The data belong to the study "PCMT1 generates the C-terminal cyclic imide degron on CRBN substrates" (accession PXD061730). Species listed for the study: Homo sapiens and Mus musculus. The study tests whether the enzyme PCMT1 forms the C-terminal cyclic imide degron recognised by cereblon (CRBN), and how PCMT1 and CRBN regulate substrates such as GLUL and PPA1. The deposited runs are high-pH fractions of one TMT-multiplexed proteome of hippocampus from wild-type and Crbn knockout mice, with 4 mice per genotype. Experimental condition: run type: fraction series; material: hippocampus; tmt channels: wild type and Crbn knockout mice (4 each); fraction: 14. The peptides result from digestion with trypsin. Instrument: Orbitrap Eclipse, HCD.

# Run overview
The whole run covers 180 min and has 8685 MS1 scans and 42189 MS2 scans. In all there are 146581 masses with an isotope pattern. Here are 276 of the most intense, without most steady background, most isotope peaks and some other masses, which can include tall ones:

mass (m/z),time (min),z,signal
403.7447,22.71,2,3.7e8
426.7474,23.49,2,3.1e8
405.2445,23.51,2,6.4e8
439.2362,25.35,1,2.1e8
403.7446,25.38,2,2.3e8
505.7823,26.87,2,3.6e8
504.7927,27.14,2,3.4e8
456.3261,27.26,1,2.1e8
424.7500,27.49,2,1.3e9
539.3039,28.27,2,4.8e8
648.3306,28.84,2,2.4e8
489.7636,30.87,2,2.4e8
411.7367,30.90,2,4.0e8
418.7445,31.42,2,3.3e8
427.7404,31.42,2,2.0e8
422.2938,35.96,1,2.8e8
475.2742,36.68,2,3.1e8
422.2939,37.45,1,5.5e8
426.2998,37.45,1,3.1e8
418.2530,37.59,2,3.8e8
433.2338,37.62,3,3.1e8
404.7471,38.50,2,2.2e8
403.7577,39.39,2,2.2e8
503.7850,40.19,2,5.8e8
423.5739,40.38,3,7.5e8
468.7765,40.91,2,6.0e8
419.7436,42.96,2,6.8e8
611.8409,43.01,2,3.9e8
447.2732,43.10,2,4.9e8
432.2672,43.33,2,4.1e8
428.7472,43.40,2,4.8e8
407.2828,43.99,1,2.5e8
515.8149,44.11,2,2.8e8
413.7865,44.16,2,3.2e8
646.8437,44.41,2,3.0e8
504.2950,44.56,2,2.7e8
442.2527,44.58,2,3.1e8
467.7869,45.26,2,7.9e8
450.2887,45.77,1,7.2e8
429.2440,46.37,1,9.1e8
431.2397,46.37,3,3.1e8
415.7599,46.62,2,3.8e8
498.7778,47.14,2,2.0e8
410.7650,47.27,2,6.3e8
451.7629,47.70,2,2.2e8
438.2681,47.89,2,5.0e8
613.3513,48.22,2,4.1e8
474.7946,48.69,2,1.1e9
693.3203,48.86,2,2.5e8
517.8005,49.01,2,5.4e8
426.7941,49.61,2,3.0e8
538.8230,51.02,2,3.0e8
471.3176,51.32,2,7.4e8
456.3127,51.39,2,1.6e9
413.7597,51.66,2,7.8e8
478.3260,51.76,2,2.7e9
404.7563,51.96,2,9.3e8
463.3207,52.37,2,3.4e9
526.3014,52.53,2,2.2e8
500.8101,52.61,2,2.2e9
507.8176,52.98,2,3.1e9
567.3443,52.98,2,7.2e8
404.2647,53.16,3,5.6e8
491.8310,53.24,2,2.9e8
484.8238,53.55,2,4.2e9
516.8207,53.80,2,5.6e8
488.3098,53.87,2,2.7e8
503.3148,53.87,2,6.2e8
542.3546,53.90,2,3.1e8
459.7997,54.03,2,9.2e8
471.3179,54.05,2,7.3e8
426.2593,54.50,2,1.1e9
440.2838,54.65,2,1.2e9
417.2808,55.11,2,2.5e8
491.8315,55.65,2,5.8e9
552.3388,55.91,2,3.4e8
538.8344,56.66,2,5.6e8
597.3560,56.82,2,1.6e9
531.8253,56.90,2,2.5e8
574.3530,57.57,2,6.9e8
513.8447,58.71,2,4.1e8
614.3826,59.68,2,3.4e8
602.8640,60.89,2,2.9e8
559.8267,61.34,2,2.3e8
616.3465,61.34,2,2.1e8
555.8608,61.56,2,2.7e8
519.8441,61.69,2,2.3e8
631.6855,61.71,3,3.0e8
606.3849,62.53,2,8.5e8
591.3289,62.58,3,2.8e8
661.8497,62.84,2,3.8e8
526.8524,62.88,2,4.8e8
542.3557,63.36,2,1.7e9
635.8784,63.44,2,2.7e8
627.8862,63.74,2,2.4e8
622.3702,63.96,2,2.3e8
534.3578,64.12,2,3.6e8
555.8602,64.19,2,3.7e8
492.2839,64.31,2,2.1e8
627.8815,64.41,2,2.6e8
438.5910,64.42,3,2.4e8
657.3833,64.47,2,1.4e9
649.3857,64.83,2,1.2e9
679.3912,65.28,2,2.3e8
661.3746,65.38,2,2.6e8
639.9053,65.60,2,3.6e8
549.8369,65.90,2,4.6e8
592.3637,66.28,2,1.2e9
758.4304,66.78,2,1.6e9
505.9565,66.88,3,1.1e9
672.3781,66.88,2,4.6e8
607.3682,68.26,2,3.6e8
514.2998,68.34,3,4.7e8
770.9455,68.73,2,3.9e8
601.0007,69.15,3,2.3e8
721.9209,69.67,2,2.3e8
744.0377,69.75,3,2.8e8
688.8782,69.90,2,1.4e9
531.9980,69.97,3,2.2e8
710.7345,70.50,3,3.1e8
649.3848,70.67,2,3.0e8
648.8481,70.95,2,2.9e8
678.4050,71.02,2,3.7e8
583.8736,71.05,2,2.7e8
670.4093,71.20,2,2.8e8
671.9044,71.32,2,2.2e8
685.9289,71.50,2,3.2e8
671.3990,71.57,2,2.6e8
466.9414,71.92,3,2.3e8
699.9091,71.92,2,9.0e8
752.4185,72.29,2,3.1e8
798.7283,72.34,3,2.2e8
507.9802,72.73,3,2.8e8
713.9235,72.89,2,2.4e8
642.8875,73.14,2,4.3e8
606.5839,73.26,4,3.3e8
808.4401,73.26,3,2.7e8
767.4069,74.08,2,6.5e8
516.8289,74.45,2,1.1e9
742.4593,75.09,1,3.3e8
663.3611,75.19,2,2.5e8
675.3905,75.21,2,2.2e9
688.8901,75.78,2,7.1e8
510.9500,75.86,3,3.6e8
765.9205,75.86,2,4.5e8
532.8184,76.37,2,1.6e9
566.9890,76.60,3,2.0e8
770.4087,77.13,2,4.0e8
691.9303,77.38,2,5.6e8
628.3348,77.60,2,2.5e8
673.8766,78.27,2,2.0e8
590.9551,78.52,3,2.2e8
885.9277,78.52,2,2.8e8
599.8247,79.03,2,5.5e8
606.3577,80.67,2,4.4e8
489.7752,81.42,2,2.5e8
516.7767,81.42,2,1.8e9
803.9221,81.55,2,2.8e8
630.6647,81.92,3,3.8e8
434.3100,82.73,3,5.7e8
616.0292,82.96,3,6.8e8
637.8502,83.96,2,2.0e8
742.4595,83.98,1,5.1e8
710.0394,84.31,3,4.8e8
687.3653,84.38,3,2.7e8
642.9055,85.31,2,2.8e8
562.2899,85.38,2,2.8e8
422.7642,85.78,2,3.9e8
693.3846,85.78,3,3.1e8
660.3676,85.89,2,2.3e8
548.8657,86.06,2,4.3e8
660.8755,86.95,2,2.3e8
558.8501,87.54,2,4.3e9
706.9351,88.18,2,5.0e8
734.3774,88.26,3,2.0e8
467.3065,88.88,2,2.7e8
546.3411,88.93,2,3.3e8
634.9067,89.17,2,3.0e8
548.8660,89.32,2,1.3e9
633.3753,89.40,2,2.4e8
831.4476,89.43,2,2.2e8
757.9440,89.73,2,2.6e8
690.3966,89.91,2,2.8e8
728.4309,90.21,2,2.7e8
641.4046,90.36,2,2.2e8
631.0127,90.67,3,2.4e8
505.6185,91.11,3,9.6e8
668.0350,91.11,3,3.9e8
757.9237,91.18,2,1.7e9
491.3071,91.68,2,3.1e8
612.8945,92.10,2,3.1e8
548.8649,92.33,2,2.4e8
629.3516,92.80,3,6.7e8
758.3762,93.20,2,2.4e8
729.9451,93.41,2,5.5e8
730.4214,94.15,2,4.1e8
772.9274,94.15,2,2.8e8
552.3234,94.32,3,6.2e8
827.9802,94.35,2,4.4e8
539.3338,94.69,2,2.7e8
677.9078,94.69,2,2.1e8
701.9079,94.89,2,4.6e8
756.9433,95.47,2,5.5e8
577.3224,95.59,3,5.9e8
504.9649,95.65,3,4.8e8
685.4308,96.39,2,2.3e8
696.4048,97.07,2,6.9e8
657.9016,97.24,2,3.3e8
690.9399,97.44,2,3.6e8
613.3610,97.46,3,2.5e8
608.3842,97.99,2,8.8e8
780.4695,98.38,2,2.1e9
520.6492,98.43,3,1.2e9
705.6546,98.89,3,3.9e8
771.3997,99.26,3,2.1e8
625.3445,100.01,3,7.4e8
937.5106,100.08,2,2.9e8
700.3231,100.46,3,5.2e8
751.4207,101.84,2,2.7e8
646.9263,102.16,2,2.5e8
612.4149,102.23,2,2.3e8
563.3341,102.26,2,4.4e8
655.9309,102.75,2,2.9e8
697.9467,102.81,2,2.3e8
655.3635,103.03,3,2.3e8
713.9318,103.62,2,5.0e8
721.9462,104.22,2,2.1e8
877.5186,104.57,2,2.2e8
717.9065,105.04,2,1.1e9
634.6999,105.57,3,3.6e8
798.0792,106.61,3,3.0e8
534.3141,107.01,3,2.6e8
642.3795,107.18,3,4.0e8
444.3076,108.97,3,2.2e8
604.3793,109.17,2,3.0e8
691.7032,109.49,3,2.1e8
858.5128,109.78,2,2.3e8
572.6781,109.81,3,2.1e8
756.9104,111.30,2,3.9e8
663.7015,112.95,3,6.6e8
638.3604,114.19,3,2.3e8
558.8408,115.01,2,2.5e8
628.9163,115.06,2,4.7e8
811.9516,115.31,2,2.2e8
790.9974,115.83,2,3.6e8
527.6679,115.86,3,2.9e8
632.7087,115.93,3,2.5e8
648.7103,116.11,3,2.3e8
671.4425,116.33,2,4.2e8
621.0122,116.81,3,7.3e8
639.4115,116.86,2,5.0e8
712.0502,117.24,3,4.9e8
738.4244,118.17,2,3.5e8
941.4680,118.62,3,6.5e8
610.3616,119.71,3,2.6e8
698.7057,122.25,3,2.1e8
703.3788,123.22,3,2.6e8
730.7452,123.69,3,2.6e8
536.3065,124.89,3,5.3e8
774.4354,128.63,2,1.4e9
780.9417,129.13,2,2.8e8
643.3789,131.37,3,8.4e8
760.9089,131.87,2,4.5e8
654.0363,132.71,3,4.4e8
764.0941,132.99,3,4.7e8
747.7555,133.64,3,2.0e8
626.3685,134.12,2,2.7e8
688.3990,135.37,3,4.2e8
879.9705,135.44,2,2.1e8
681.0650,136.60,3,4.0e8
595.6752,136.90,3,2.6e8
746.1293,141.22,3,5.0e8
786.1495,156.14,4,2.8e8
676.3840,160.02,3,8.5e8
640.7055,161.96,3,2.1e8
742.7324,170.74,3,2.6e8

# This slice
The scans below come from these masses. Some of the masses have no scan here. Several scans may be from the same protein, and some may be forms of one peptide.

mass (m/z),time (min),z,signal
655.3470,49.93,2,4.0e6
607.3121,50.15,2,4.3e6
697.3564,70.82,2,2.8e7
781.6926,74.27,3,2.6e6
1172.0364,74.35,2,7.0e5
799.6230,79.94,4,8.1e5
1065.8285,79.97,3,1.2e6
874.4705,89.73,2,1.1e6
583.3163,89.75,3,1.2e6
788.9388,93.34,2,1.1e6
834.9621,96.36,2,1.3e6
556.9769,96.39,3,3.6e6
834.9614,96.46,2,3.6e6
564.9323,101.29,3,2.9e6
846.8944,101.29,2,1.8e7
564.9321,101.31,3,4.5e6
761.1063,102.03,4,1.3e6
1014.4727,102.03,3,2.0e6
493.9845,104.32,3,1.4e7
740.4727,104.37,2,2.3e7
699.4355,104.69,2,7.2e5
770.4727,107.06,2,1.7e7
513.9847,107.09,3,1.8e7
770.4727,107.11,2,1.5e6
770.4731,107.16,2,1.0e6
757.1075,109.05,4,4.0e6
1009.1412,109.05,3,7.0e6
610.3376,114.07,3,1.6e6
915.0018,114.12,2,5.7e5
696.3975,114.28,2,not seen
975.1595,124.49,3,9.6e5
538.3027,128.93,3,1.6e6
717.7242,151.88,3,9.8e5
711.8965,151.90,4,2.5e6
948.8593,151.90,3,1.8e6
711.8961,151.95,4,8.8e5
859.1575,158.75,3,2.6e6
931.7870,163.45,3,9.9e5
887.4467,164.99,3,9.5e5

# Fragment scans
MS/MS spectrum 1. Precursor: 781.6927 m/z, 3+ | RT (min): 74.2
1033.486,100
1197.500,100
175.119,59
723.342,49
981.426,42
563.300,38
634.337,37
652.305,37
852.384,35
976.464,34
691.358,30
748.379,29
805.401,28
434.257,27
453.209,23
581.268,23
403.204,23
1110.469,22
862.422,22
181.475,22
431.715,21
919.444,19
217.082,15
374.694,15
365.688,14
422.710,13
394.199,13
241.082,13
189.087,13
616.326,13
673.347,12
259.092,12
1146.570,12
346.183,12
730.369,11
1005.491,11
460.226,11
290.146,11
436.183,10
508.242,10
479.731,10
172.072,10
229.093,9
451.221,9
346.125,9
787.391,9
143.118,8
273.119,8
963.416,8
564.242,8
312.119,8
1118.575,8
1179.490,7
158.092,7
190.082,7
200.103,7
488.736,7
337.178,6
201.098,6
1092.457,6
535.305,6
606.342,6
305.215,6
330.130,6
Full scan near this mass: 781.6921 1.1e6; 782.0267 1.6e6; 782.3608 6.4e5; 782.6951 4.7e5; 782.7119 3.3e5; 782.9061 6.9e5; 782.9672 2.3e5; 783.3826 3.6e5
Call: [+304.2071]-EEAGGGGGGGISEEEAAQYDR - secure, 99%
From: SUMO-activating enzyme subunit 1 (Sae1, Q9R1T2)
Annotated peaks: y1 175.119, y2 290.146, y3 453.209, y4 581.268, y5 652.305, y6 723.342, y7 852.384, y8 981.426, y9 1110.469, y10 1197.500, b1 434.257, b2 563.300, b3 634.337, b4 691.358, b5 748.379, b6 805.401, b7 862.422, b8 919.444, b9 976.464, b10 1033.486, b11 1146.570, y1-17 158.092, y2-17 273.119, y3-17 436.183, y4-17 564.242, y8-18 963.416, y9-18 1092.457, y10-18 1179.490, b3-18 616.326, b4-18 673.347, b5-18 730.369, b6-18 787.391, a2 535.305, a3 606.342, a10 1005.491, a11 1118.575, int GGG 172.072, int SE-28 189.087, int AQ 200.103, int SE 217.082, int GGGG 229.093, int EE-18 241.082, int EE 259.092, int EEA-18 312.119, int EEA 330.130, int SEE 346.125, cleaved tag 305.215

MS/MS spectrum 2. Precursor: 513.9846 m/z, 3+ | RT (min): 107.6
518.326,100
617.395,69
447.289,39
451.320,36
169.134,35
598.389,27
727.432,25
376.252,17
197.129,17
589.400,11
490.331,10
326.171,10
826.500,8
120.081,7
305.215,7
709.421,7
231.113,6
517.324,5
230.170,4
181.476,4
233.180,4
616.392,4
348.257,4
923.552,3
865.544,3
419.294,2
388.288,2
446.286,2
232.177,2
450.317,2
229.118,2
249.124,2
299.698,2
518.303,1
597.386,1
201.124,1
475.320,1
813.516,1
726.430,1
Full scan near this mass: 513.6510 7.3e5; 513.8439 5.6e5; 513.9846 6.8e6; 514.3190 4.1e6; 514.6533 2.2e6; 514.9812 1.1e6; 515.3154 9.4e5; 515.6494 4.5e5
Call: [+304.2071]-AAAVPVEFK[+304.2071] - secure, 99%
From: Isocitrate dehydrogenase [NAD] subunit, mitochondrial (Idh3b, Q91VA7)
Annotated peaks: y1 451.320, y2 598.389, y2(2+) 299.698, y3 727.432, y4 826.500, y5 923.552, b1 376.252, b2 447.289, b3 518.326, b4 617.395, b6 813.516, y3-18 709.421, a1 348.257, a2 419.294, a3 490.331, a4 589.400, int VP-28 169.134, int VP 197.129, int VE-28 201.124, int VE 229.118, int PVE 326.171, F immonium 120.081, cleaved tag 305.215

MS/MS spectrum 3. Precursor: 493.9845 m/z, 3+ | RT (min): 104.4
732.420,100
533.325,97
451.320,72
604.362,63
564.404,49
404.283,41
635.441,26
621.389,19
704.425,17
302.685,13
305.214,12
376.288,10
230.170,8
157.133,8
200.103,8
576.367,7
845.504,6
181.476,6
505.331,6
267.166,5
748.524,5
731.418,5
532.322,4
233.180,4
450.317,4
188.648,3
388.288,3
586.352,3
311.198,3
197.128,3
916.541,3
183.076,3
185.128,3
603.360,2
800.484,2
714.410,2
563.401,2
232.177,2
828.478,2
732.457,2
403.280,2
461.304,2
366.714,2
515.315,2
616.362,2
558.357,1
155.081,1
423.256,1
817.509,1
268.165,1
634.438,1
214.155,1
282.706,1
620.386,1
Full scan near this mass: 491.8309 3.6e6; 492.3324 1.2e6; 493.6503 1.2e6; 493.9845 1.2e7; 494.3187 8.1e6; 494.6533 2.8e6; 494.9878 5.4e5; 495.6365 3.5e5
Call: [+304.2071]-VEAQLALK[+304.2071] - secure, 99%
From: Syntaphilin (Snph, Q80U23) (or a close relative)
Annotated peaks: y1 451.320, y2 564.404, y2(2+) 282.706, y3 635.441, y4 748.524, b1 404.283, b2 533.325, b3 604.362, b4 732.420, b5 845.504, b6 916.541, b2-18 515.315, b3-18 586.352, b4-18 714.410, b5-17 828.478, a1 376.288, a2 505.331, a3 576.367, a4 704.425, a5 817.509, int LA-28 157.133, int LA 185.128, int AQ 200.103, cleaved tag 305.214

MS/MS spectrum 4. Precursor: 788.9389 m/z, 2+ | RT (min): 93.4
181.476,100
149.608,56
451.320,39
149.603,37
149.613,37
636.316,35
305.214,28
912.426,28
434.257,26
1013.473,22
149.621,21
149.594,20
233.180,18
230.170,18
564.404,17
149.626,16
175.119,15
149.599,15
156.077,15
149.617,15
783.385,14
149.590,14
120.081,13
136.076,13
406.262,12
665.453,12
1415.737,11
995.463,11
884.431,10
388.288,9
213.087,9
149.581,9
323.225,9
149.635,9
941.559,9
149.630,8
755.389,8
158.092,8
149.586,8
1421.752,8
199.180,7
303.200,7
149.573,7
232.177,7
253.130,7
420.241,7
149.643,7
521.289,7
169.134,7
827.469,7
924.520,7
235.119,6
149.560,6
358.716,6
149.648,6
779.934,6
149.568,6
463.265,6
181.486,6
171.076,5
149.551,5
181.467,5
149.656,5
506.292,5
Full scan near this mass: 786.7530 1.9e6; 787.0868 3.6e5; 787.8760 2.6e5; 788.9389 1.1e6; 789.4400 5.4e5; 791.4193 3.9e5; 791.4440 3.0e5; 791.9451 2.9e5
Call: [+304.2071]-ESDFETIK[+304.2071] - secure, 99%
From: Microtubule-associated serine/threonine-protein kinase 3 (Mast3, Q3U214) (or a close relative)
Annotated peaks: y1 451.320, y2 564.404, y3 665.453, y5 941.559, b1 434.257, b2 521.289, b3 636.316, b4 783.385, b5 912.426, b6 1013.473, b6-18 995.463, a1 406.262, a4 755.389, a5 884.431, precursor-18(2+) 779.934, F immonium 120.081, cleaved tag 305.214

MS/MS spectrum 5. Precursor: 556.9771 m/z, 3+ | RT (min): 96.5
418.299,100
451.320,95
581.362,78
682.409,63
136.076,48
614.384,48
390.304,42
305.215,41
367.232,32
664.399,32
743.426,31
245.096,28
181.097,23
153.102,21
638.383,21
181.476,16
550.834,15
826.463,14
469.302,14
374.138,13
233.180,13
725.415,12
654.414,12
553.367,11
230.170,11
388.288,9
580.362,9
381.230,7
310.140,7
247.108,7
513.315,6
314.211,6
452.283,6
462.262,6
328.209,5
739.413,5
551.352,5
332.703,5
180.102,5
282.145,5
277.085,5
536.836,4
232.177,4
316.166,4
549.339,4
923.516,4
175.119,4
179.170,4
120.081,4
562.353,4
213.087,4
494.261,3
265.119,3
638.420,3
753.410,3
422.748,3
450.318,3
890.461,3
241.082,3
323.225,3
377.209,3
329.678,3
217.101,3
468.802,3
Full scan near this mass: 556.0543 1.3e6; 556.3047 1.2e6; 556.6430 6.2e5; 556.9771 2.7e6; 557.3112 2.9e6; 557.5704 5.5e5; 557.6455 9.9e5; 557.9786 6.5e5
Call: [+304.2071]-IYTPM[+15.9949]EYK[+304.2071] - secure, 99%
From: Isocitrate dehydrogenase [NAD] subunit, mitochondrial (Idh3b, Q91VA7)
Annotated peaks: y1 451.320, y2 614.384, y3 743.426, y4 890.461, y5(2+) 494.261, b1 418.299, b2 581.362, b3 682.409, y3-18 725.415, y4-64 826.463, y5-64 923.516, y5-64(2+) 462.262, b3-18 664.399, a1 390.304, a2 553.367, a3 654.414, int PM[+15.9949]-28 217.101, int PM[+15.9949] 245.096, int YT-18 247.108, int YT 265.119, int M[+15.9949]E 277.085, int PM[+15.9949]E 374.138, Y immonium 136.076, cleaved tag 305.215

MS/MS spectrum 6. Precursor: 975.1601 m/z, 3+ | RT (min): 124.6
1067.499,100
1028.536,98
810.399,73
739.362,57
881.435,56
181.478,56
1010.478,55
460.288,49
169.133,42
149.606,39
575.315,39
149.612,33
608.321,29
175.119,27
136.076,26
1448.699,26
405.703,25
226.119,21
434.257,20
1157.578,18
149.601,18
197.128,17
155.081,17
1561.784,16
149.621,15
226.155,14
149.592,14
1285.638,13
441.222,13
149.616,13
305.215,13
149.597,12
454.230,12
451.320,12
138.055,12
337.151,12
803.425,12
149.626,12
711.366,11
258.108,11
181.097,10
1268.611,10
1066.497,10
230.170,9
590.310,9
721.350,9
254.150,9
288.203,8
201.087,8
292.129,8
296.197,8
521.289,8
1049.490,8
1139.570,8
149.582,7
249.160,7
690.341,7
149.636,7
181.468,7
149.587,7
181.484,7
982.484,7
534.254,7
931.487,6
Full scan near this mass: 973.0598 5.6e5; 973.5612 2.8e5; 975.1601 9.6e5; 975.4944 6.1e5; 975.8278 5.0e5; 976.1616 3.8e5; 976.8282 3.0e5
Call: [+304.2071]-ESSMAAEGPVVLYQEPQLDDATLR - secure, 99%
From: Phosphatidylinositol-3,5-bisphosphate 3-phosphatase MTMR3 (Mtmr3, Q8K296)
Annotated peaks: y1 175.119, y2 288.203, y4 460.288, y5 575.315, y6 690.341, y7 803.425, y8 931.487, y9 1028.536, y10 1157.578, y11 1285.638, y12 1448.699, y13 1561.784, b1 434.257, b2 521.289, b3 608.321, b4 739.362, b5 810.399, b6 881.435, b7 1010.478, b8 1067.499, y10-18 1139.570, y11-17 1268.611, b3-18 590.310, b4-18 721.350, b8-18 1049.490, a4 711.366, a7 982.484, int GP 155.081, int PV-28 169.133, int PV 197.128, int AE 201.087, int PQ 226.119, int GPV 254.150, int QE 258.108, int YQ 292.129, int PVV 296.197, int PQLD 454.230, int LYQE 534.254, Y immonium 136.076, cleaved tag 305.215

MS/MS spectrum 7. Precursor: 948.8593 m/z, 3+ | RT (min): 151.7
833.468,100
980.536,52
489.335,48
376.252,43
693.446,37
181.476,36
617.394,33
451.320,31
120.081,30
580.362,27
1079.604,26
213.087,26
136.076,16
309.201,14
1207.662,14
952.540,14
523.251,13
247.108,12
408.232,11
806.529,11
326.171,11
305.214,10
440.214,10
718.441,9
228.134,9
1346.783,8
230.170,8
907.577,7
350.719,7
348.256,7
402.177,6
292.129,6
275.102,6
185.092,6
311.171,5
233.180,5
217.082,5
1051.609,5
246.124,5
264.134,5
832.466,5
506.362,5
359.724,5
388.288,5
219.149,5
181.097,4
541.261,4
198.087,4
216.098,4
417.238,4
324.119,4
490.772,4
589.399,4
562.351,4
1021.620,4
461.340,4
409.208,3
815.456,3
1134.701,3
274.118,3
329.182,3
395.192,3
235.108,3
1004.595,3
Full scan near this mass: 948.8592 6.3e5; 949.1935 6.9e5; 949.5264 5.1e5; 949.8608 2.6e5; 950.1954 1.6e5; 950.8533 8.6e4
Call: [+304.2071]-AIQTDFVQYQPDLNTILEK[+304.2071] - secure, 99%
From: Syntaphilin (Snph, Q80U23)
Annotated peaks: y1 451.320, y2 580.362, y3 693.446, y4 806.529, y5 907.577, y6 1021.620, y7 1134.701, y9 1346.783, b1 376.252, b2 489.335, b3 617.394, b4 718.441, b5 833.468, b6 980.536, b7 1079.604, b8 1207.662, y2-18 562.351, y6-17 1004.595, b5-18 815.456, a1 348.256, a2 461.340, a3 589.399, a6 952.540, a7 1051.609, int PD-28 185.092, int NT-18 198.087, int PD 213.087, int NT 216.098, int TD 217.082, int VQ 228.134, int QY-28 264.134, int QY 292.129, int LNT-18 311.171, int PDL 326.171, int LNT 329.182, int PDLN 440.214, int PDLNT 541.261, F immonium 120.081, Y immonium 136.076, cleaved tag 305.214

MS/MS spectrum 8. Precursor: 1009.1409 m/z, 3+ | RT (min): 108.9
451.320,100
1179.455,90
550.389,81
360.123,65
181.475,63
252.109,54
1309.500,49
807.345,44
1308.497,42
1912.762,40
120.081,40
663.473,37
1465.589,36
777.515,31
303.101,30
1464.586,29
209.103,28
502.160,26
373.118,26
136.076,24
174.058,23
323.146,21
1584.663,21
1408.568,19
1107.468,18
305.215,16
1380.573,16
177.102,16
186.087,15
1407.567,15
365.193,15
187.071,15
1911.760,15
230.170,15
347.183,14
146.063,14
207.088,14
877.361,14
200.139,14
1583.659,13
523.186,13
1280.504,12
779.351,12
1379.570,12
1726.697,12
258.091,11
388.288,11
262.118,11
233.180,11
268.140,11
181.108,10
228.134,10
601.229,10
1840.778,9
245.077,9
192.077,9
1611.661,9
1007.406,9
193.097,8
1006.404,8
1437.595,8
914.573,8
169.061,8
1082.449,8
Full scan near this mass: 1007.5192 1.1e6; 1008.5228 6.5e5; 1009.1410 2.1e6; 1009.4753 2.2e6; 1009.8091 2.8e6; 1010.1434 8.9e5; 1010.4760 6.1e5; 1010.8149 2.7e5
Call: [+42.0106]-MEGYQRPC[+57.0215]DEVGFNADEAHNIVK[+304.2071] - secure, 99%
From: Dynein light chain Tctex-type 3 (Dynlt3, P56387)
Annotated peaks: y1 451.320, y2 550.389, y3 663.473, y4 777.515, y5 914.573, b1 174.058, b2 303.101, b3 360.123, b4 523.186, b6 807.345, b9 1179.455, b10 1308.497, b11 1407.567, b12 1464.586, b13 1611.661, b16 1911.760, a1 146.063, a6 779.351, a10 1280.504, a11 1379.570, a13 1583.659, int EG-18 169.061, int AH-28 181.108, int NA 186.087, int EG 187.071, int NI-28 200.139, int AH 209.103, int NI 228.134, int DE 245.077, int HN 252.109, int PC[+57.0215] 258.091, int FN 262.118, int AHN 323.146, int HNI 365.193, int PC[+57.0215]D 373.118, int PC[+57.0215]DE 502.160, int PC[+57.0215]DEV 601.229, F immonium 120.081, Y immonium 136.076, cleaved tag 305.215, b10 13C 1309.500, a11 13C 1380.573, b11 13C 1408.568, b12 13C 1465.589, a13 13C 1584.663

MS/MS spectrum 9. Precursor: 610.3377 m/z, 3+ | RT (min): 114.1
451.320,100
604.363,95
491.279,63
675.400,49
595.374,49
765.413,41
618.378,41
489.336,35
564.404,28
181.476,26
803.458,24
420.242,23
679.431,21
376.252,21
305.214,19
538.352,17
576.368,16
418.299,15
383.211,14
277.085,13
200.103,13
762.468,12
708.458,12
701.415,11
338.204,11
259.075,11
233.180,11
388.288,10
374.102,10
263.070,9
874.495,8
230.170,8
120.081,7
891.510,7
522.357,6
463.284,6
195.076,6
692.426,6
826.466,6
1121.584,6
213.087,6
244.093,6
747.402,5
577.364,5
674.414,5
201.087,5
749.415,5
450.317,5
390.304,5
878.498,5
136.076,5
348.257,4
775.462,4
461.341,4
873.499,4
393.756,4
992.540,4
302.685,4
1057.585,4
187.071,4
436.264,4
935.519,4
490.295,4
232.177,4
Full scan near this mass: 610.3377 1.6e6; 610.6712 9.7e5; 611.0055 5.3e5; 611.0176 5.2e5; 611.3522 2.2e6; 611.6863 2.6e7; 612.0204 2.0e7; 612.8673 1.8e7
Call: [+304.2071]-DAIAQAEM[+15.9949]DLK[+304.2071] - secure, 99%
From: Calcium uniporter protein, mitochondrial (Mcu, Q3UMR5)
Annotated peaks: y1 451.320, y2 564.404, y3 679.431, y4 826.466, b1 420.242, b2 491.279, b3 604.363, b4 675.400, b5 803.458, b6 874.495, y4-64 762.468, y5-64 891.510, a2 463.284, a3 576.368, a5 775.462, int AQ 200.103, int AE 201.087, int EM[+15.9949]-18 259.075, int M[+15.9949]D 263.070, int EM[+15.9949] 277.085, cleaved tag 305.214
Likely interfering peptide: [+304.2071]-AIEM[+15.9949]LGGELGSK[+304.2071] (3+), giving b2 489.336, y2 538.352, y3 595.374, b3 618.378, y4 708.458, b4 765.413, b5 878.498, b6 935.519, b7 992.540, b8 1121.584

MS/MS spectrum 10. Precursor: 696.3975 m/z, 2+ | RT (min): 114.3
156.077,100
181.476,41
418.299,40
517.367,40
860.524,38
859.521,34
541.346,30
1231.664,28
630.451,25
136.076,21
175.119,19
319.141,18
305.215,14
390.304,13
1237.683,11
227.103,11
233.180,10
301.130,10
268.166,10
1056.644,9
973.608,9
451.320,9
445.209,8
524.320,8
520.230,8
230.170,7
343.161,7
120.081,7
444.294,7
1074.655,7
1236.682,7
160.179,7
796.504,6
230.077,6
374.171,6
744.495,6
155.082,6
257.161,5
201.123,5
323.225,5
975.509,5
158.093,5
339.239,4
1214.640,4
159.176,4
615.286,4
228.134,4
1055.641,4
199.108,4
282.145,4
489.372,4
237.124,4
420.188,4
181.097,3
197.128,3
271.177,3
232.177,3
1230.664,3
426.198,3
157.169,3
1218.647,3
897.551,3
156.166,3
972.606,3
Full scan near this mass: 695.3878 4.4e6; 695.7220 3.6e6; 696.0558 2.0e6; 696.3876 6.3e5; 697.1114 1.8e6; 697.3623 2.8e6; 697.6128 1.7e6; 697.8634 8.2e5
Call: [+304.2071]-LVINDLTYH - secure, 99%
From: Calcium uniporter protein, mitochondrial (Mcu, Q3UMR5)
Annotated peaks: y1 156.077, y2 319.141, y3 420.188, b1 418.299, b2 517.367, b3 630.451, b4 744.495, b5 859.521, b6 972.606, y2-18 301.130, b7-18 1055.641, a1 390.304, a2 489.372, int IN 228.134, int ND 230.077, int IND 343.161, Y immonium 136.076, cleaved tag 305.215

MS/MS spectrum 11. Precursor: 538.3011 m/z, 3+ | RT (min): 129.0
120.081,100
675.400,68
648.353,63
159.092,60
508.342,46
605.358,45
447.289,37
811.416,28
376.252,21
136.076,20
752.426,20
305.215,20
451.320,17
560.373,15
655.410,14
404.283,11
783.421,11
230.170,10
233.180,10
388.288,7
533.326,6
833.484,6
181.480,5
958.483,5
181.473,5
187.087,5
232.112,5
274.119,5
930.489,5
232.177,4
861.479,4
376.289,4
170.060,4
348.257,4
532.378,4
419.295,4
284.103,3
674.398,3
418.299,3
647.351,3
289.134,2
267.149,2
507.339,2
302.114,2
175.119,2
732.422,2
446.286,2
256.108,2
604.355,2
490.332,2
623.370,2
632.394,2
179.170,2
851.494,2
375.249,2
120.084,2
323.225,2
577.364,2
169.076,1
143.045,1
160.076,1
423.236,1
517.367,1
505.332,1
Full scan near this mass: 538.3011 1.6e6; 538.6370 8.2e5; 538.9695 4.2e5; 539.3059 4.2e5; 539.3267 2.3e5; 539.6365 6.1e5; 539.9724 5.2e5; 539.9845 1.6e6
Call: [+304.2071]-VEDYFFGK[+304.2071] - secure, 99%
From: Endoplasmic reticulum aminopeptidase 1 (Erap1, Q9EQH2)
Annotated peaks: y1 451.320, y2 508.342, y3 655.410, b1 404.283, b2 533.326, b3 648.353, b4 811.416, b5 958.483, y2-18 490.332, a1 376.289, a2 505.332, a4 783.421, a5 930.489, F immonium 120.081, Y immonium 136.076, cleaved tag 305.215

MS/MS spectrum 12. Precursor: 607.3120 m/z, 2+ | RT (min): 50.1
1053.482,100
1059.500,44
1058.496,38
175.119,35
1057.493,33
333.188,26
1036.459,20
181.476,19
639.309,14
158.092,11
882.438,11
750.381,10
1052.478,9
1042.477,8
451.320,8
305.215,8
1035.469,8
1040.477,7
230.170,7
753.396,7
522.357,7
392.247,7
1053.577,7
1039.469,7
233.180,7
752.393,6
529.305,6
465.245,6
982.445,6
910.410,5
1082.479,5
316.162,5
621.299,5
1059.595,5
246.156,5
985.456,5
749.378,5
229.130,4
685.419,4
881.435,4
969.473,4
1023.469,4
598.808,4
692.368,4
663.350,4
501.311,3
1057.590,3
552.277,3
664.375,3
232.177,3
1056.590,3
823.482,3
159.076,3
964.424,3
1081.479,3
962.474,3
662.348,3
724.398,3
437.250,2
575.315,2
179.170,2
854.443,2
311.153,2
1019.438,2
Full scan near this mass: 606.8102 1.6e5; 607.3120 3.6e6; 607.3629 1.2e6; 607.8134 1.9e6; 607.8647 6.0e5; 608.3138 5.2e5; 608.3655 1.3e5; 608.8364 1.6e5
Call: [+304.2071]-C[+57.0215]SSLESAR - secure, 99%
From: E3 ubiquitin-protein ligase HECW2 (Hecw2, Q6I6G8)
Annotated peaks: y1 175.119, y2 246.156, y3 333.188, y5 575.315, y6 662.348, y7 749.378, b1 465.245, b2 552.277, b3 639.309, b4 752.393, b5 881.435, y1-17 158.092, y2-17 229.130, y3-17 316.162, b3-18 621.299, a1 437.250, a4 724.398, cleaved tag 305.215

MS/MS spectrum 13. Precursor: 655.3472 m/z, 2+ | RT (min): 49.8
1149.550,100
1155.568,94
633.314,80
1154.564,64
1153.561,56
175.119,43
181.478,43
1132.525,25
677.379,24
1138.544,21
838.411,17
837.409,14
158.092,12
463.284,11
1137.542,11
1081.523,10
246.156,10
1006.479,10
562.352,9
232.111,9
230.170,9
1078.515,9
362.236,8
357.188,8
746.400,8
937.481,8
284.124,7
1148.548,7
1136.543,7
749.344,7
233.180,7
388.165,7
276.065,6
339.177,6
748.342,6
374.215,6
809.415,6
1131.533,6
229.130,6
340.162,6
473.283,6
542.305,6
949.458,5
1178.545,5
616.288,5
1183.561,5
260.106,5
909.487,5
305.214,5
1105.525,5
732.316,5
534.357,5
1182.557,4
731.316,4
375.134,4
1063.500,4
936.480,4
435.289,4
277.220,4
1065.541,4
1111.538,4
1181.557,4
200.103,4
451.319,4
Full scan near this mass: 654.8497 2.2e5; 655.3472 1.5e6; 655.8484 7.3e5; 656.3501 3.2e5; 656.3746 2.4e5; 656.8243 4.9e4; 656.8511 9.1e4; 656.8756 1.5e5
Call: [+304.2071]-GTVDC[+57.0215]VQAR - secure, 99%
From: Programmed cell death protein 4 (Pdcd4, Q61823)
Annotated peaks: y1 175.119, y2 246.156, y3 374.215, y4 473.283, y5 633.314, y6 748.342, b1 362.236, b2 463.284, b3 562.352, b4 677.379, b5 837.409, b6 936.480, y1-17 158.092, y2-17 229.130, y3-17 357.188, y5-17 616.288, y6-17 731.316, a2 435.289, a3 534.357, a5 809.415, int VDC[+57.0215] 375.134, int C[+57.0215]VQ 388.165, cleaved tag 305.214

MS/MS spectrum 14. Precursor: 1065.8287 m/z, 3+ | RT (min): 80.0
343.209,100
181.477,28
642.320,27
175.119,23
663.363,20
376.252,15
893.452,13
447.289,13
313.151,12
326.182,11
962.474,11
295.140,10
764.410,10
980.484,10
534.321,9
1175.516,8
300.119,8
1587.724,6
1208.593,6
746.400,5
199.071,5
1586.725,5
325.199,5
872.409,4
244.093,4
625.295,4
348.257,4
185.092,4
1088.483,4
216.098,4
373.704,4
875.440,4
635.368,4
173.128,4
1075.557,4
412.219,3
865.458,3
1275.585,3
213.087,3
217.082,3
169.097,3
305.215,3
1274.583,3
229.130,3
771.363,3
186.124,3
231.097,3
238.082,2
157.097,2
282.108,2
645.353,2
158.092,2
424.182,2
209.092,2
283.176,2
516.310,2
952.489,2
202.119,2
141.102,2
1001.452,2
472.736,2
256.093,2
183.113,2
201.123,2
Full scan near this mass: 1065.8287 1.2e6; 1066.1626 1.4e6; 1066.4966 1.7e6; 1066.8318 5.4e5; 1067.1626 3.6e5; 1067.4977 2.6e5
Call: [+304.2071]-AASETESLDQGSEPSQVSSETEPSDPAR - secure, 99%
From: E3 ubiquitin-protein ligase HECW2 (Hecw2, Q6I6G8)
Annotated peaks: y1 175.119, y3 343.209, y6 642.320, y7 771.363, y8 872.409, y9 1001.452, y10 1088.483, y11 1175.516, y12 1274.583, y15 1586.725, b1 376.252, b2 447.289, b3 534.321, b4 663.363, b5 764.410, b6 893.452, b7 980.484, b9 1208.593, y1-17 158.092, y2-17 229.130, y3-18 325.199, y3-17 326.182, y6-17 625.295, y6-17(2+) 313.151, b3-18 516.310, b4-18 645.353, b5-18 746.400, b6-18 875.440, b7-18 962.474, b8-18 1075.557, a1 348.257, a4 635.368, a6 865.458, a7 952.489, int PA-28 141.102, int PS-28 157.097, int PA 169.097, int SL-28 173.128, int SL-18 183.113, int PS 185.092, int SE-18 199.071, int SL 201.123, int DP 213.087, int SQ 216.098, int SE 217.082, int ET 231.097, int DQ 244.093, int PSD-18 282.108, int PSD 300.119, int PSQV 412.219, cleaved tag 305.215, y12 13C 1275.585, y15 13C 1587.724

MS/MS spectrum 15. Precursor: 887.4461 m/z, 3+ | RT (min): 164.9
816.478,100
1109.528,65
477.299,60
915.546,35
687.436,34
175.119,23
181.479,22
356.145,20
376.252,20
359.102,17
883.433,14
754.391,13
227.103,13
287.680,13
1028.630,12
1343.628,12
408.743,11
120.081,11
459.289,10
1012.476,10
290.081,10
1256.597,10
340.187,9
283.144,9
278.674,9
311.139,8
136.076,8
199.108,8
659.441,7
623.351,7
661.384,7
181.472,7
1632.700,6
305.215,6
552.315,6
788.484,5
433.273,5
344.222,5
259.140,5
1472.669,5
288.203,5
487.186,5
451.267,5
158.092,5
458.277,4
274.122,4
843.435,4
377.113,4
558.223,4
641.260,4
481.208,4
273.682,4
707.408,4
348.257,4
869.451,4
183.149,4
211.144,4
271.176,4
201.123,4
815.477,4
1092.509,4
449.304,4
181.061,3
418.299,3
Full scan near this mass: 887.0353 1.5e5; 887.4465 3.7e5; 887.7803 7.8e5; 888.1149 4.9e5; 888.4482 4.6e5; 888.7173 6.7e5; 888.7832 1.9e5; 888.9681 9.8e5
Call: [+304.2071]-ATPIEVLC[+57.0215]ESFPEEMATYLR - secure, 99%
From: Casein kinase I isoform gamma-2 (Csnk1g2, Q8BVP5)
Annotated peaks: y1 175.119, y2 288.203, y3 451.267, y4 552.315, y5 623.351, y6 754.391, y7 883.433, y8 1012.476, y9 1109.528, y10 1256.597, y11 1343.628, y12 1472.669, y13 1632.700, b1 376.252, b2 477.299, b4 687.436, b5 816.478, b6 915.546, b7 1028.630, y1-17 158.092, y2-17 271.176, b2-18 459.289, a1 348.257, a2 449.304, a4 659.441, a5 788.484, int PI-28 183.149, int TP 199.108, int PI 211.144, int PE 227.103, int LC[+57.0215] 274.122, int C[+57.0215]E 290.081, int PIE 340.187, int PEE 356.145, int C[+57.0215]ES-18 359.102, int C[+57.0215]ES 377.113, int PEEM 487.186, int PEEMA 558.223, F immonium 120.081, Y immonium 136.076, cleaved tag 305.215

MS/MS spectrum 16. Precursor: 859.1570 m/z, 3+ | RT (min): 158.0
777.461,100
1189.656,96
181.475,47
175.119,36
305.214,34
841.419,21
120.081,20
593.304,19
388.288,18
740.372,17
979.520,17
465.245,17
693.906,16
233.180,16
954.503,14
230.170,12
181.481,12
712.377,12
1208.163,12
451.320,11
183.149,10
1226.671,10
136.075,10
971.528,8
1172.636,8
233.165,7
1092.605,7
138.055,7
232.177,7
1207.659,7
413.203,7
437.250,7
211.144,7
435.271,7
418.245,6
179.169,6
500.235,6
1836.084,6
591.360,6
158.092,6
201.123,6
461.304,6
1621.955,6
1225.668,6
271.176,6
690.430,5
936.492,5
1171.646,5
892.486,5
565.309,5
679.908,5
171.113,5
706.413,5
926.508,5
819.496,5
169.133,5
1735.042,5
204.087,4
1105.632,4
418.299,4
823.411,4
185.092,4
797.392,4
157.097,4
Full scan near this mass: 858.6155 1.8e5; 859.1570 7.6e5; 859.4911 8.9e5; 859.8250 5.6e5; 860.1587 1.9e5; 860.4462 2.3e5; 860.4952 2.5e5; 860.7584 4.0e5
Call: [+304.2071]-C[+57.0215]QFTLK[+304.2071]PISDSVGVFLR - secure, 99%
From: Calcium uniporter protein, mitochondrial (Mcu, Q3UMR5)
Annotated peaks: y1 175.119, y3 435.271, y5 591.360, y6 690.430, y7 777.461, y8 892.486, y9 979.520, y10 1092.605, y11 1189.656, y12 1621.955, y13 1735.042, y14 1836.084, b1 465.245, b2 593.304, b3 740.372, b4 841.419, b5 954.503, b6(2+) 693.906, y1-17 158.092, y2-17 271.176, y3-17 418.245, y11-18 1171.646, y11-17 1172.636, b4-18 823.411, b5-18 936.492, a1 437.250, a2 565.309, a3 712.377, a5 926.508, int VG 157.097, int PI-28 183.149, int IS 201.123, int PI 211.144, int PISD 413.203, int PISDS 500.235, F immonium 120.081, cleaved tag 305.214

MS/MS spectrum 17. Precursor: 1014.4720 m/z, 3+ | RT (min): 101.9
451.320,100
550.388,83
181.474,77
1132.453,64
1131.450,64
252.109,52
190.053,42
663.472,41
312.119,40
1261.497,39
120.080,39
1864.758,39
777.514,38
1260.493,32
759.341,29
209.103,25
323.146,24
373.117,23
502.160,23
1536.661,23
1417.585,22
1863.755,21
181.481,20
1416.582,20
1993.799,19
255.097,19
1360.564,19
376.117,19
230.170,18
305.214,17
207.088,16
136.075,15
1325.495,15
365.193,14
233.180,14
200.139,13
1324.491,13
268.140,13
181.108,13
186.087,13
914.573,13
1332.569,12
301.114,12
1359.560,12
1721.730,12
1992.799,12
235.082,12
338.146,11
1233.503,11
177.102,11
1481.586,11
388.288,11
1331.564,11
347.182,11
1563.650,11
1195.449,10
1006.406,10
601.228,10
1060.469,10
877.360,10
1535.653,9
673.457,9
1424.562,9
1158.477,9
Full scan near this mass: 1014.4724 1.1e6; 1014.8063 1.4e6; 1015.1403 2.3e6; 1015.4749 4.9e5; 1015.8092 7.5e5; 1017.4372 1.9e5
Relative to scan 8, the neutral mass is about 15.99 Da heavier. Recurring here: scan 8's y1, y2, y3, y4 and y5. Shifted by that mass: that scan's b1 to 190.053, b3 to 376.117, b9 to 1195.449, b10 to 1324.491.
Call: [+42.0106]-M[+15.9949]EGYQRPC[+57.0215]DEVGFNADEAHNIVK[+304.2071] - probable, 90%
From: Dynein light chain Tctex-type 3 (Dynlt3, P56387)
Annotated peaks: y1 451.320, y2 550.388, y3 663.472, y4 777.514, y5 914.573, b1 190.053, b3 376.117, b9 1195.449, b10 1324.491, b2-64 255.097, b3-64 312.119, b6-64 759.341, b9-64 1131.450, b10-64 1260.493, b11-64 1359.560, b12-64 1416.582, b13-64 1563.650, b16-64 1863.755, b17-64 1992.799, int NAD 301.114, int AHN 323.146, int EAH 338.146, int HNI 365.193, int PC[+57.0215]D 373.117, int PC[+57.0215]DE 502.160, int PC[+57.0215]DEV 601.228, F immonium 120.080, Y immonium 136.075, cleaved tag 305.214, b9-64 13C 1132.453, b10-64 13C 1261.497, b10 13C 1325.495, b11-64 13C 1360.564, b12-64 13C 1417.585, b16-64 13C 1864.758, b17-64 13C 1993.799

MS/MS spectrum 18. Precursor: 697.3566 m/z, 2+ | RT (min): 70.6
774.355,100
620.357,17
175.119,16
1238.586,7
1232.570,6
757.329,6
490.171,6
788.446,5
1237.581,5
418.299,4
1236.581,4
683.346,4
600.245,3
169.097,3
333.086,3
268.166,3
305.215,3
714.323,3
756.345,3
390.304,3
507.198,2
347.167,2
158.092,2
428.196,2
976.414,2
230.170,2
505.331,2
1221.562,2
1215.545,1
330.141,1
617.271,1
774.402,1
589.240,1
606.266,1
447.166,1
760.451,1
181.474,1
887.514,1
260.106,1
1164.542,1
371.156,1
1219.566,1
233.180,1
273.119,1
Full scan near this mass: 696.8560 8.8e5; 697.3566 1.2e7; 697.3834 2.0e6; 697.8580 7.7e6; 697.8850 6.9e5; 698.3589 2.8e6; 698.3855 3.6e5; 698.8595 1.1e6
Call: [+304.2071]-LSDPAVC[+57.0215]GDR - secure, 99%
From: Syntaphilin (Snph, Q80U23)
Annotated peaks: y1 175.119, y3 347.167, y4 507.198, y5 606.266, y7 774.355, y9 976.414, b1 418.299, b2 505.331, b3 620.357, b5 788.446, b6 887.514, y1-17 158.092, y2-17 273.119, y3-17 330.141, y4-17 490.171, y5-17 589.240, y7-18 756.345, y7-17 757.329, a1 390.304, a5 760.451, int PA 169.097, int VC[+57.0215] 260.106, int PAV 268.166, int C[+57.0215]GD 333.086, int SDPA 371.156, int PAVC[+57.0215] 428.196, int PAVC[+57.0215]GD 600.245, cleaved tag 305.215

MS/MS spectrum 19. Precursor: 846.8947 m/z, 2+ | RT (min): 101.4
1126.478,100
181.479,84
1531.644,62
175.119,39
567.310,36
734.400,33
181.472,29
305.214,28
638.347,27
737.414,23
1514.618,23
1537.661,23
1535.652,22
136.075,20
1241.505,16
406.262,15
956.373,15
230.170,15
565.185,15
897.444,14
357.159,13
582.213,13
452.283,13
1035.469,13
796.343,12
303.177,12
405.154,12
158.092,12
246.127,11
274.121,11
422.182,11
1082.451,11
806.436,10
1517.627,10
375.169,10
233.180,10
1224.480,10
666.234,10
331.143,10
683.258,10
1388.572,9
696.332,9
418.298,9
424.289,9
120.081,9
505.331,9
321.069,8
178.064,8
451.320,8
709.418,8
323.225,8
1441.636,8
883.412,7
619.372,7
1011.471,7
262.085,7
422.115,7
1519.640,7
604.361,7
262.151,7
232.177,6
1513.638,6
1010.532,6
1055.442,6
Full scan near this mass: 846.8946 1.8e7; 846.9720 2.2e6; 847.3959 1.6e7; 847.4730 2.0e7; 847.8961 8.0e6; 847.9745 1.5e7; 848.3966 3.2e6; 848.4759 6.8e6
Call: [+304.2071]-FDAVC[+57.0215]LTC[+57.0215]C[+57.0215]SR - secure, 99%
From: SUMO-activating enzyme subunit 1 (Sae1, Q9R1T2)
Annotated peaks: y1 175.119, y2 262.151, y3 422.182, y4 582.213, y5 683.258, y6 796.343, y7 956.373, y8 1055.442, y9 1126.478, y10 1241.505, b1 452.283, b2 567.310, b3 638.347, b4 737.414, b5 897.444, b6 1010.532, y1-17 158.092, y3-17 405.154, y4-17 565.185, y5-17 666.234, y10-17 1224.480, a1 424.289, a4 709.418, int C[+57.0215]L-28 246.127, int TC[+57.0215] 262.085, int C[+57.0215]L 274.121, int C[+57.0215]C[+57.0215] 321.069, int AVC[+57.0215] 331.143, int C[+57.0215]LT-18 357.159, int C[+57.0215]LT 375.169, int TC[+57.0215]C[+57.0215] 422.115, F immonium 120.081, cleaved tag 305.214

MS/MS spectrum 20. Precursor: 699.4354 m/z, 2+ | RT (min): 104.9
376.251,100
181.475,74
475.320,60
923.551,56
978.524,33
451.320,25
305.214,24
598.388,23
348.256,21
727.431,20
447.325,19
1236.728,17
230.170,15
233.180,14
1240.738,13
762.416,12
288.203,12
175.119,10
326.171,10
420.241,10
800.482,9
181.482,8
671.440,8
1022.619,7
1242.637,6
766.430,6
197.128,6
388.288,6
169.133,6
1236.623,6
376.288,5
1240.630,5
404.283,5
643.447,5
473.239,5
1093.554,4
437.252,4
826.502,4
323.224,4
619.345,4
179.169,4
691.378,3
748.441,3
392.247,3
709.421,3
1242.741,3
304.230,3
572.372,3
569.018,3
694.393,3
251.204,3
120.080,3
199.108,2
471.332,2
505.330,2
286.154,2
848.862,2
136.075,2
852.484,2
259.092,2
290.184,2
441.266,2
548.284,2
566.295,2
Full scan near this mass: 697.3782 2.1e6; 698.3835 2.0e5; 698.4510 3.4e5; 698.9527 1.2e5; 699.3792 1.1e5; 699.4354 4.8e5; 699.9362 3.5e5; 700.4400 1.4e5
Relative to scan 2, the neutral mass is about 142.08 Da lighter. Recurring here: scan 2's b1, y1, y2, y3, y4 and y5. Shifted by that mass: that scan's b4 to 475.320 (b2 here), b6 to 671.440 (b4 here).
Call: [+304.2071]-AVPVEFK[+304.2071] - secure, 99%
From: Isocitrate dehydrogenase [NAD] subunit, mitochondrial (Idh3b, Q91VA7)
Annotated peaks: y1 451.320, y2 598.388, y3 727.431, y4 826.502, y5 923.551, y6 1022.619, b1 376.251, b2 475.320, b3 572.372, b4 671.440, b5 800.482, y3-18 709.421, a1 348.256, a2 447.325, a4 643.447, int VP-28 169.133, int VP 197.128, int PVE 326.171, int PVEF 473.239, F immonium 120.080, cleaved tag 305.214

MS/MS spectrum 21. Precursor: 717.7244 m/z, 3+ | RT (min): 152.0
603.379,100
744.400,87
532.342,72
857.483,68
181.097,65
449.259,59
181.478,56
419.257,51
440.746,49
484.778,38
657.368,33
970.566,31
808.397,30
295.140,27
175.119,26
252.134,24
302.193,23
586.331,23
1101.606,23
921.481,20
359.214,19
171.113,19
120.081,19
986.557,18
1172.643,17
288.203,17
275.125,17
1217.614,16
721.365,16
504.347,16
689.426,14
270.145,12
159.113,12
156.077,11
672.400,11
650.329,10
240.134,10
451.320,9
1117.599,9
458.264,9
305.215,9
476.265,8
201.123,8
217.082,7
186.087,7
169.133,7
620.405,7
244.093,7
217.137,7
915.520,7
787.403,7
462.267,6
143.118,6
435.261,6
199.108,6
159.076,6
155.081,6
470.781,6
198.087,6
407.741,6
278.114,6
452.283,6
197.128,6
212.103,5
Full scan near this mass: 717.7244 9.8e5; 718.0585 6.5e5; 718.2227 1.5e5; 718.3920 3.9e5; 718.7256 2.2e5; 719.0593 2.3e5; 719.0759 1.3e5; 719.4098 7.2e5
Call: [+304.2071]-NIANPTAMLLSATNM[+15.9949]LR - secure, 99%
From: Isocitrate dehydrogenase [NAD] subunit, mitochondrial (Idh3b, Q91VA7)
Annotated peaks: y1 175.119, y2 288.203, y5 650.329, y6 721.365, y7 808.397, y8 921.481, b1 419.257, b2 532.342, b3 603.379, b6 915.520, b7 986.557, b8 1117.599, y5-64 586.331, y6-64 657.368, y7-64 744.400, y8-64 857.483, y9-64 970.566, y10-64 1101.606, y11-64 1172.643, a2 504.347, int PTA-18 252.134, int PTA 270.145, cleaved tag 305.215

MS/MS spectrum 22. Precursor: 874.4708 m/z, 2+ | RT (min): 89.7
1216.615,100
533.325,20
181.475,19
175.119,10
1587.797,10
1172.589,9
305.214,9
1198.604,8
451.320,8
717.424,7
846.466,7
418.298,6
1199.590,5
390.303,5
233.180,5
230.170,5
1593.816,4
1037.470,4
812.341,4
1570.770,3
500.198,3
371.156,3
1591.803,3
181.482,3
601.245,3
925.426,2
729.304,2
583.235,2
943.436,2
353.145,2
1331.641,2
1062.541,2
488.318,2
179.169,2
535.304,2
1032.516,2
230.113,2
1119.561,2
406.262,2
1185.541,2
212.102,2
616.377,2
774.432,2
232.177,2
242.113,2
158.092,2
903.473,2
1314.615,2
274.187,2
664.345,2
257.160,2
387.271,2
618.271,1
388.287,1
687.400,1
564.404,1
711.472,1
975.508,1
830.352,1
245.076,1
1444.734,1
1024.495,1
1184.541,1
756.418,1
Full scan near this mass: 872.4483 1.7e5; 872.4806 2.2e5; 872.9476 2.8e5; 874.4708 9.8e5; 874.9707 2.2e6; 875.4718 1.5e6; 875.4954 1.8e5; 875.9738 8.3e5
Call: [+304.2071]-TEEGNSDFLK[+304.2071] - probable, 90%
From: Son of sevenless homolog 2 (Sos2, Q02384)
Annotated peaks: y1 451.320, y2 564.404, y3 711.472, b1 406.262, b2 535.304, b3 664.345, b7 1037.470, b8 1184.541, cleaved tag 305.214
Likely interfering peptide: [+304.2071]-LDPGSEETQTLVR (2+), giving y1 175.119, y2 274.187, y3 387.271, y4 488.318, b2 533.325, y5 616.377, b4 687.400, y6 717.424, b5 774.432, y7 846.466, b6 903.473, y8 975.508, b7 1032.516, y9 1062.541, y10 1119.561, y11 1216.615, y12 1331.641

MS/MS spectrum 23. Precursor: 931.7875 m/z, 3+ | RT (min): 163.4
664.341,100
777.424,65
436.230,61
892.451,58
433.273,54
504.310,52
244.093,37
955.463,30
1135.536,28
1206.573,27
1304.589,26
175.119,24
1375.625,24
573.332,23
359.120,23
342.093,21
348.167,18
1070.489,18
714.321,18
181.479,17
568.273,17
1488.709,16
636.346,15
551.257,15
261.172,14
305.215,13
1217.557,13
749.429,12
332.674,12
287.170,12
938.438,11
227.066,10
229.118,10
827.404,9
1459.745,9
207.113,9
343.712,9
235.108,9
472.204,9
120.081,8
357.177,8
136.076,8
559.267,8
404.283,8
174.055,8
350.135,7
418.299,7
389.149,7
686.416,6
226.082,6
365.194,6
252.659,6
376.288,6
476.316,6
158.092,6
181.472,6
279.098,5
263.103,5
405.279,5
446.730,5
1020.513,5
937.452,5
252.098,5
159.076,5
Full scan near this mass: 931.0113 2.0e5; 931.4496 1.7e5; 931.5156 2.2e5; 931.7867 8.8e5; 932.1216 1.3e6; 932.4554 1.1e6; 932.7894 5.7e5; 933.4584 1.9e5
Call: [+304.2071]-QAC[+57.0215]LDQDAVIASFDQLYDAW[+3.9949]R - probable, 90%
From: Hyaluronan and proteoglycan link protein 1 (Hapln1, Q9QUP5)
Annotated peaks: y1 175.119, y2 365.194, y3 436.230, y4 551.257, y5 714.321, y6 827.404, y7 955.463, y8 1070.489, y9 1217.557, y10 1304.589, y11 1375.625, y12 1488.709, b1 433.273, b2 504.310, b3 664.341, b4 777.424, b5 892.451, b6 1020.513, b7 1135.536, b8 1206.573, y1-17 158.092, y2-17 348.167, y7-18 937.452, y7-17 938.438, a1 405.279, a2 476.316, a3 636.346, a4 749.429, int AS 159.076, int SF-28 207.113, int LD 229.118, int SF 235.108, int DQ 244.093, int FD 263.103, int YD 279.098, int SFD 350.135, int LDQ 357.177, int DQD 359.120, int C[+57.0215]LD 389.149, int LDQD 472.204, F immonium 120.081, Y immonium 136.076, cleaved tag 305.215

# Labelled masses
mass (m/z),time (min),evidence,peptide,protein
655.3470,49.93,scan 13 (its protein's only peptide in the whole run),[+304.2071]-GTVDC[+57.0215]VQAR,Pdcd4 (rests on one peptide)
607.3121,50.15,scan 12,[+304.2071]-C[+57.0215]SSLESAR,Hecw2
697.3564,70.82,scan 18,[+304.2071]-LSDPAVC[+57.0215]GDR,Snph
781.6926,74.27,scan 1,[+304.2071]-EEAGGGGGGGISEEEAAQYDR,Sae1
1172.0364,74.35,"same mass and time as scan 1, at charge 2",[+304.2071]-EEAGGGGGGGISEEEAAQYDR,Sae1
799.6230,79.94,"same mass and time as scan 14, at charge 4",[+304.2071]-AASETESLDQGSEPSQVSSETEPSDPAR,Hecw2
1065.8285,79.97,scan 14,[+304.2071]-AASETESLDQGSEPSQVSSETEPSDPAR,Hecw2
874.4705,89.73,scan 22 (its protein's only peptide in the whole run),[+304.2071]-TEEGNSDFLK[+304.2071],Sos2 (rests on one peptide)
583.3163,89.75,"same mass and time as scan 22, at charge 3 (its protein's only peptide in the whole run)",[+304.2071]-TEEGNSDFLK[+304.2071],Sos2 (rests on one peptide)
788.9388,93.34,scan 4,[+304.2071]-ESDFETIK[+304.2071],Mast3 (or a close relative)
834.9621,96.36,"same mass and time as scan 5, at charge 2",[+304.2071]-IYTPM[+15.9949]EYK[+304.2071],Idh3b
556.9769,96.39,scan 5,[+304.2071]-IYTPM[+15.9949]EYK[+304.2071],Idh3b
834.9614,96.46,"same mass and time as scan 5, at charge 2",[+304.2071]-IYTPM[+15.9949]EYK[+304.2071],Idh3b
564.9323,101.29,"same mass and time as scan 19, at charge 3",[+304.2071]-FDAVC[+57.0215]LTC[+57.0215]C[+57.0215]SR,Sae1
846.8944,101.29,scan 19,[+304.2071]-FDAVC[+57.0215]LTC[+57.0215]C[+57.0215]SR,Sae1
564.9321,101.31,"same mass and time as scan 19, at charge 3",[+304.2071]-FDAVC[+57.0215]LTC[+57.0215]C[+57.0215]SR,Sae1
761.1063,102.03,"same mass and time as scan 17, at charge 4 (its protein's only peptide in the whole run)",[+42.0106]-M[+15.9949]EGYQRPC[+57.0215]DEVGFNADEAHNIVK[+304.2071],Dynlt3 (rests on one peptide)
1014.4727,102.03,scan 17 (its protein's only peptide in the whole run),[+42.0106]-M[+15.9949]EGYQRPC[+57.0215]DEVGFNADEAHNIVK[+304.2071],Dynlt3 (rests on one peptide)
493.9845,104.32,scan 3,[+304.2071]-VEAQLALK[+304.2071],Snph (or a close relative)
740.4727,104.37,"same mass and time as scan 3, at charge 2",[+304.2071]-VEAQLALK[+304.2071],Snph (or a close relative)
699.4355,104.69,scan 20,[+304.2071]-AVPVEFK[+304.2071],Idh3b
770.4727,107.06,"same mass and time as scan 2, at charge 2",[+304.2071]-AAAVPVEFK[+304.2071],Idh3b
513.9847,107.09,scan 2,[+304.2071]-AAAVPVEFK[+304.2071],Idh3b
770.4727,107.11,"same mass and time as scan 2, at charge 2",[+304.2071]-AAAVPVEFK[+304.2071],Idh3b
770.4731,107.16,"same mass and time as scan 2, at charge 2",[+304.2071]-AAAVPVEFK[+304.2071],Idh3b
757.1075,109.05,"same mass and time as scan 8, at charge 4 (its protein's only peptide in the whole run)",[+42.0106]-MEGYQRPC[+57.0215]DEVGFNADEAHNIVK[+304.2071],Dynlt3 (rests on one peptide)
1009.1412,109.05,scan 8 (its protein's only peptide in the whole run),[+42.0106]-MEGYQRPC[+57.0215]DEVGFNADEAHNIVK[+304.2071],Dynlt3 (rests on one peptide)
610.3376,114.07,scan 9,[+304.2071]-DAIAQAEM[+15.9949]DLK[+304.2071],Mcu
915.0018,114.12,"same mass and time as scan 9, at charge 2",[+304.2071]-DAIAQAEM[+15.9949]DLK[+304.2071],Mcu
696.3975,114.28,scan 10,[+304.2071]-LVINDLTYH,Mcu
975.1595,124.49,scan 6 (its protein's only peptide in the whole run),[+304.2071]-ESSMAAEGPVVLYQEPQLDDATLR,Mtmr3 (rests on one peptide)
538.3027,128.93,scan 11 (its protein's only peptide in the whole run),[+304.2071]-VEDYFFGK[+304.2071],Erap1 (rests on one peptide)
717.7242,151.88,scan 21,[+304.2071]-NIANPTAMLLSATNM[+15.9949]LR,Idh3b
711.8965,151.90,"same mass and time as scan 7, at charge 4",[+304.2071]-AIQTDFVQYQPDLNTILEK[+304.2071],Snph
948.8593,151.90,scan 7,[+304.2071]-AIQTDFVQYQPDLNTILEK[+304.2071],Snph
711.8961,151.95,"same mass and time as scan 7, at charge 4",[+304.2071]-AIQTDFVQYQPDLNTILEK[+304.2071],Snph
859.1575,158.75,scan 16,[+304.2071]-C[+57.0215]QFTLK[+304.2071]PISDSVGVFLR,Mcu
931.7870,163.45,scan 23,[+304.2071]-QAC[+57.0215]LDQDAVIASFDQLYDAW[+3.9949]R,Hapln1
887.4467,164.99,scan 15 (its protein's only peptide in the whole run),[+304.2071]-ATPIEVLC[+57.0215]ESFPEEMATYLR,Csnk1g2 (rests on one peptide)

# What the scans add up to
- Scans 1 and 19: 2 peptides of SUMO-activating enzyme subunit 1 (Sae1, Q9R1T2). These scans cover residues 5-25 and 130-140 of its 350 residues.
- Scans 2, 5, 20 and 21: 4 peptides of Isocitrate dehydrogenase [NAD] subunit, mitochondrial (Idh3b, Q91VA7). These scans cover residues 72-80, 114-121 and 317-333 of its 384 residues.
- Scans 3, 7 and 18: 3 peptides of Syntaphilin (Snph, Q80U23). These scans cover residues 129-136, 218-227 and 313-331 of its 495 residues. 1 of the peptides could also come from a close relative.
- Scans 9, 10 and 16: 3 peptides of Calcium uniporter protein, mitochondrial (Mcu, Q3UMR5). These scans cover residues 96-112, 150-158 and 321-331 of its 350 residues.
- Scans 12 and 14: 2 peptides of E3 ubiquitin-protein ligase HECW2 (Hecw2, Q6I6G8). These scans cover residues 594-621 and 660-667 of its 1578 residues.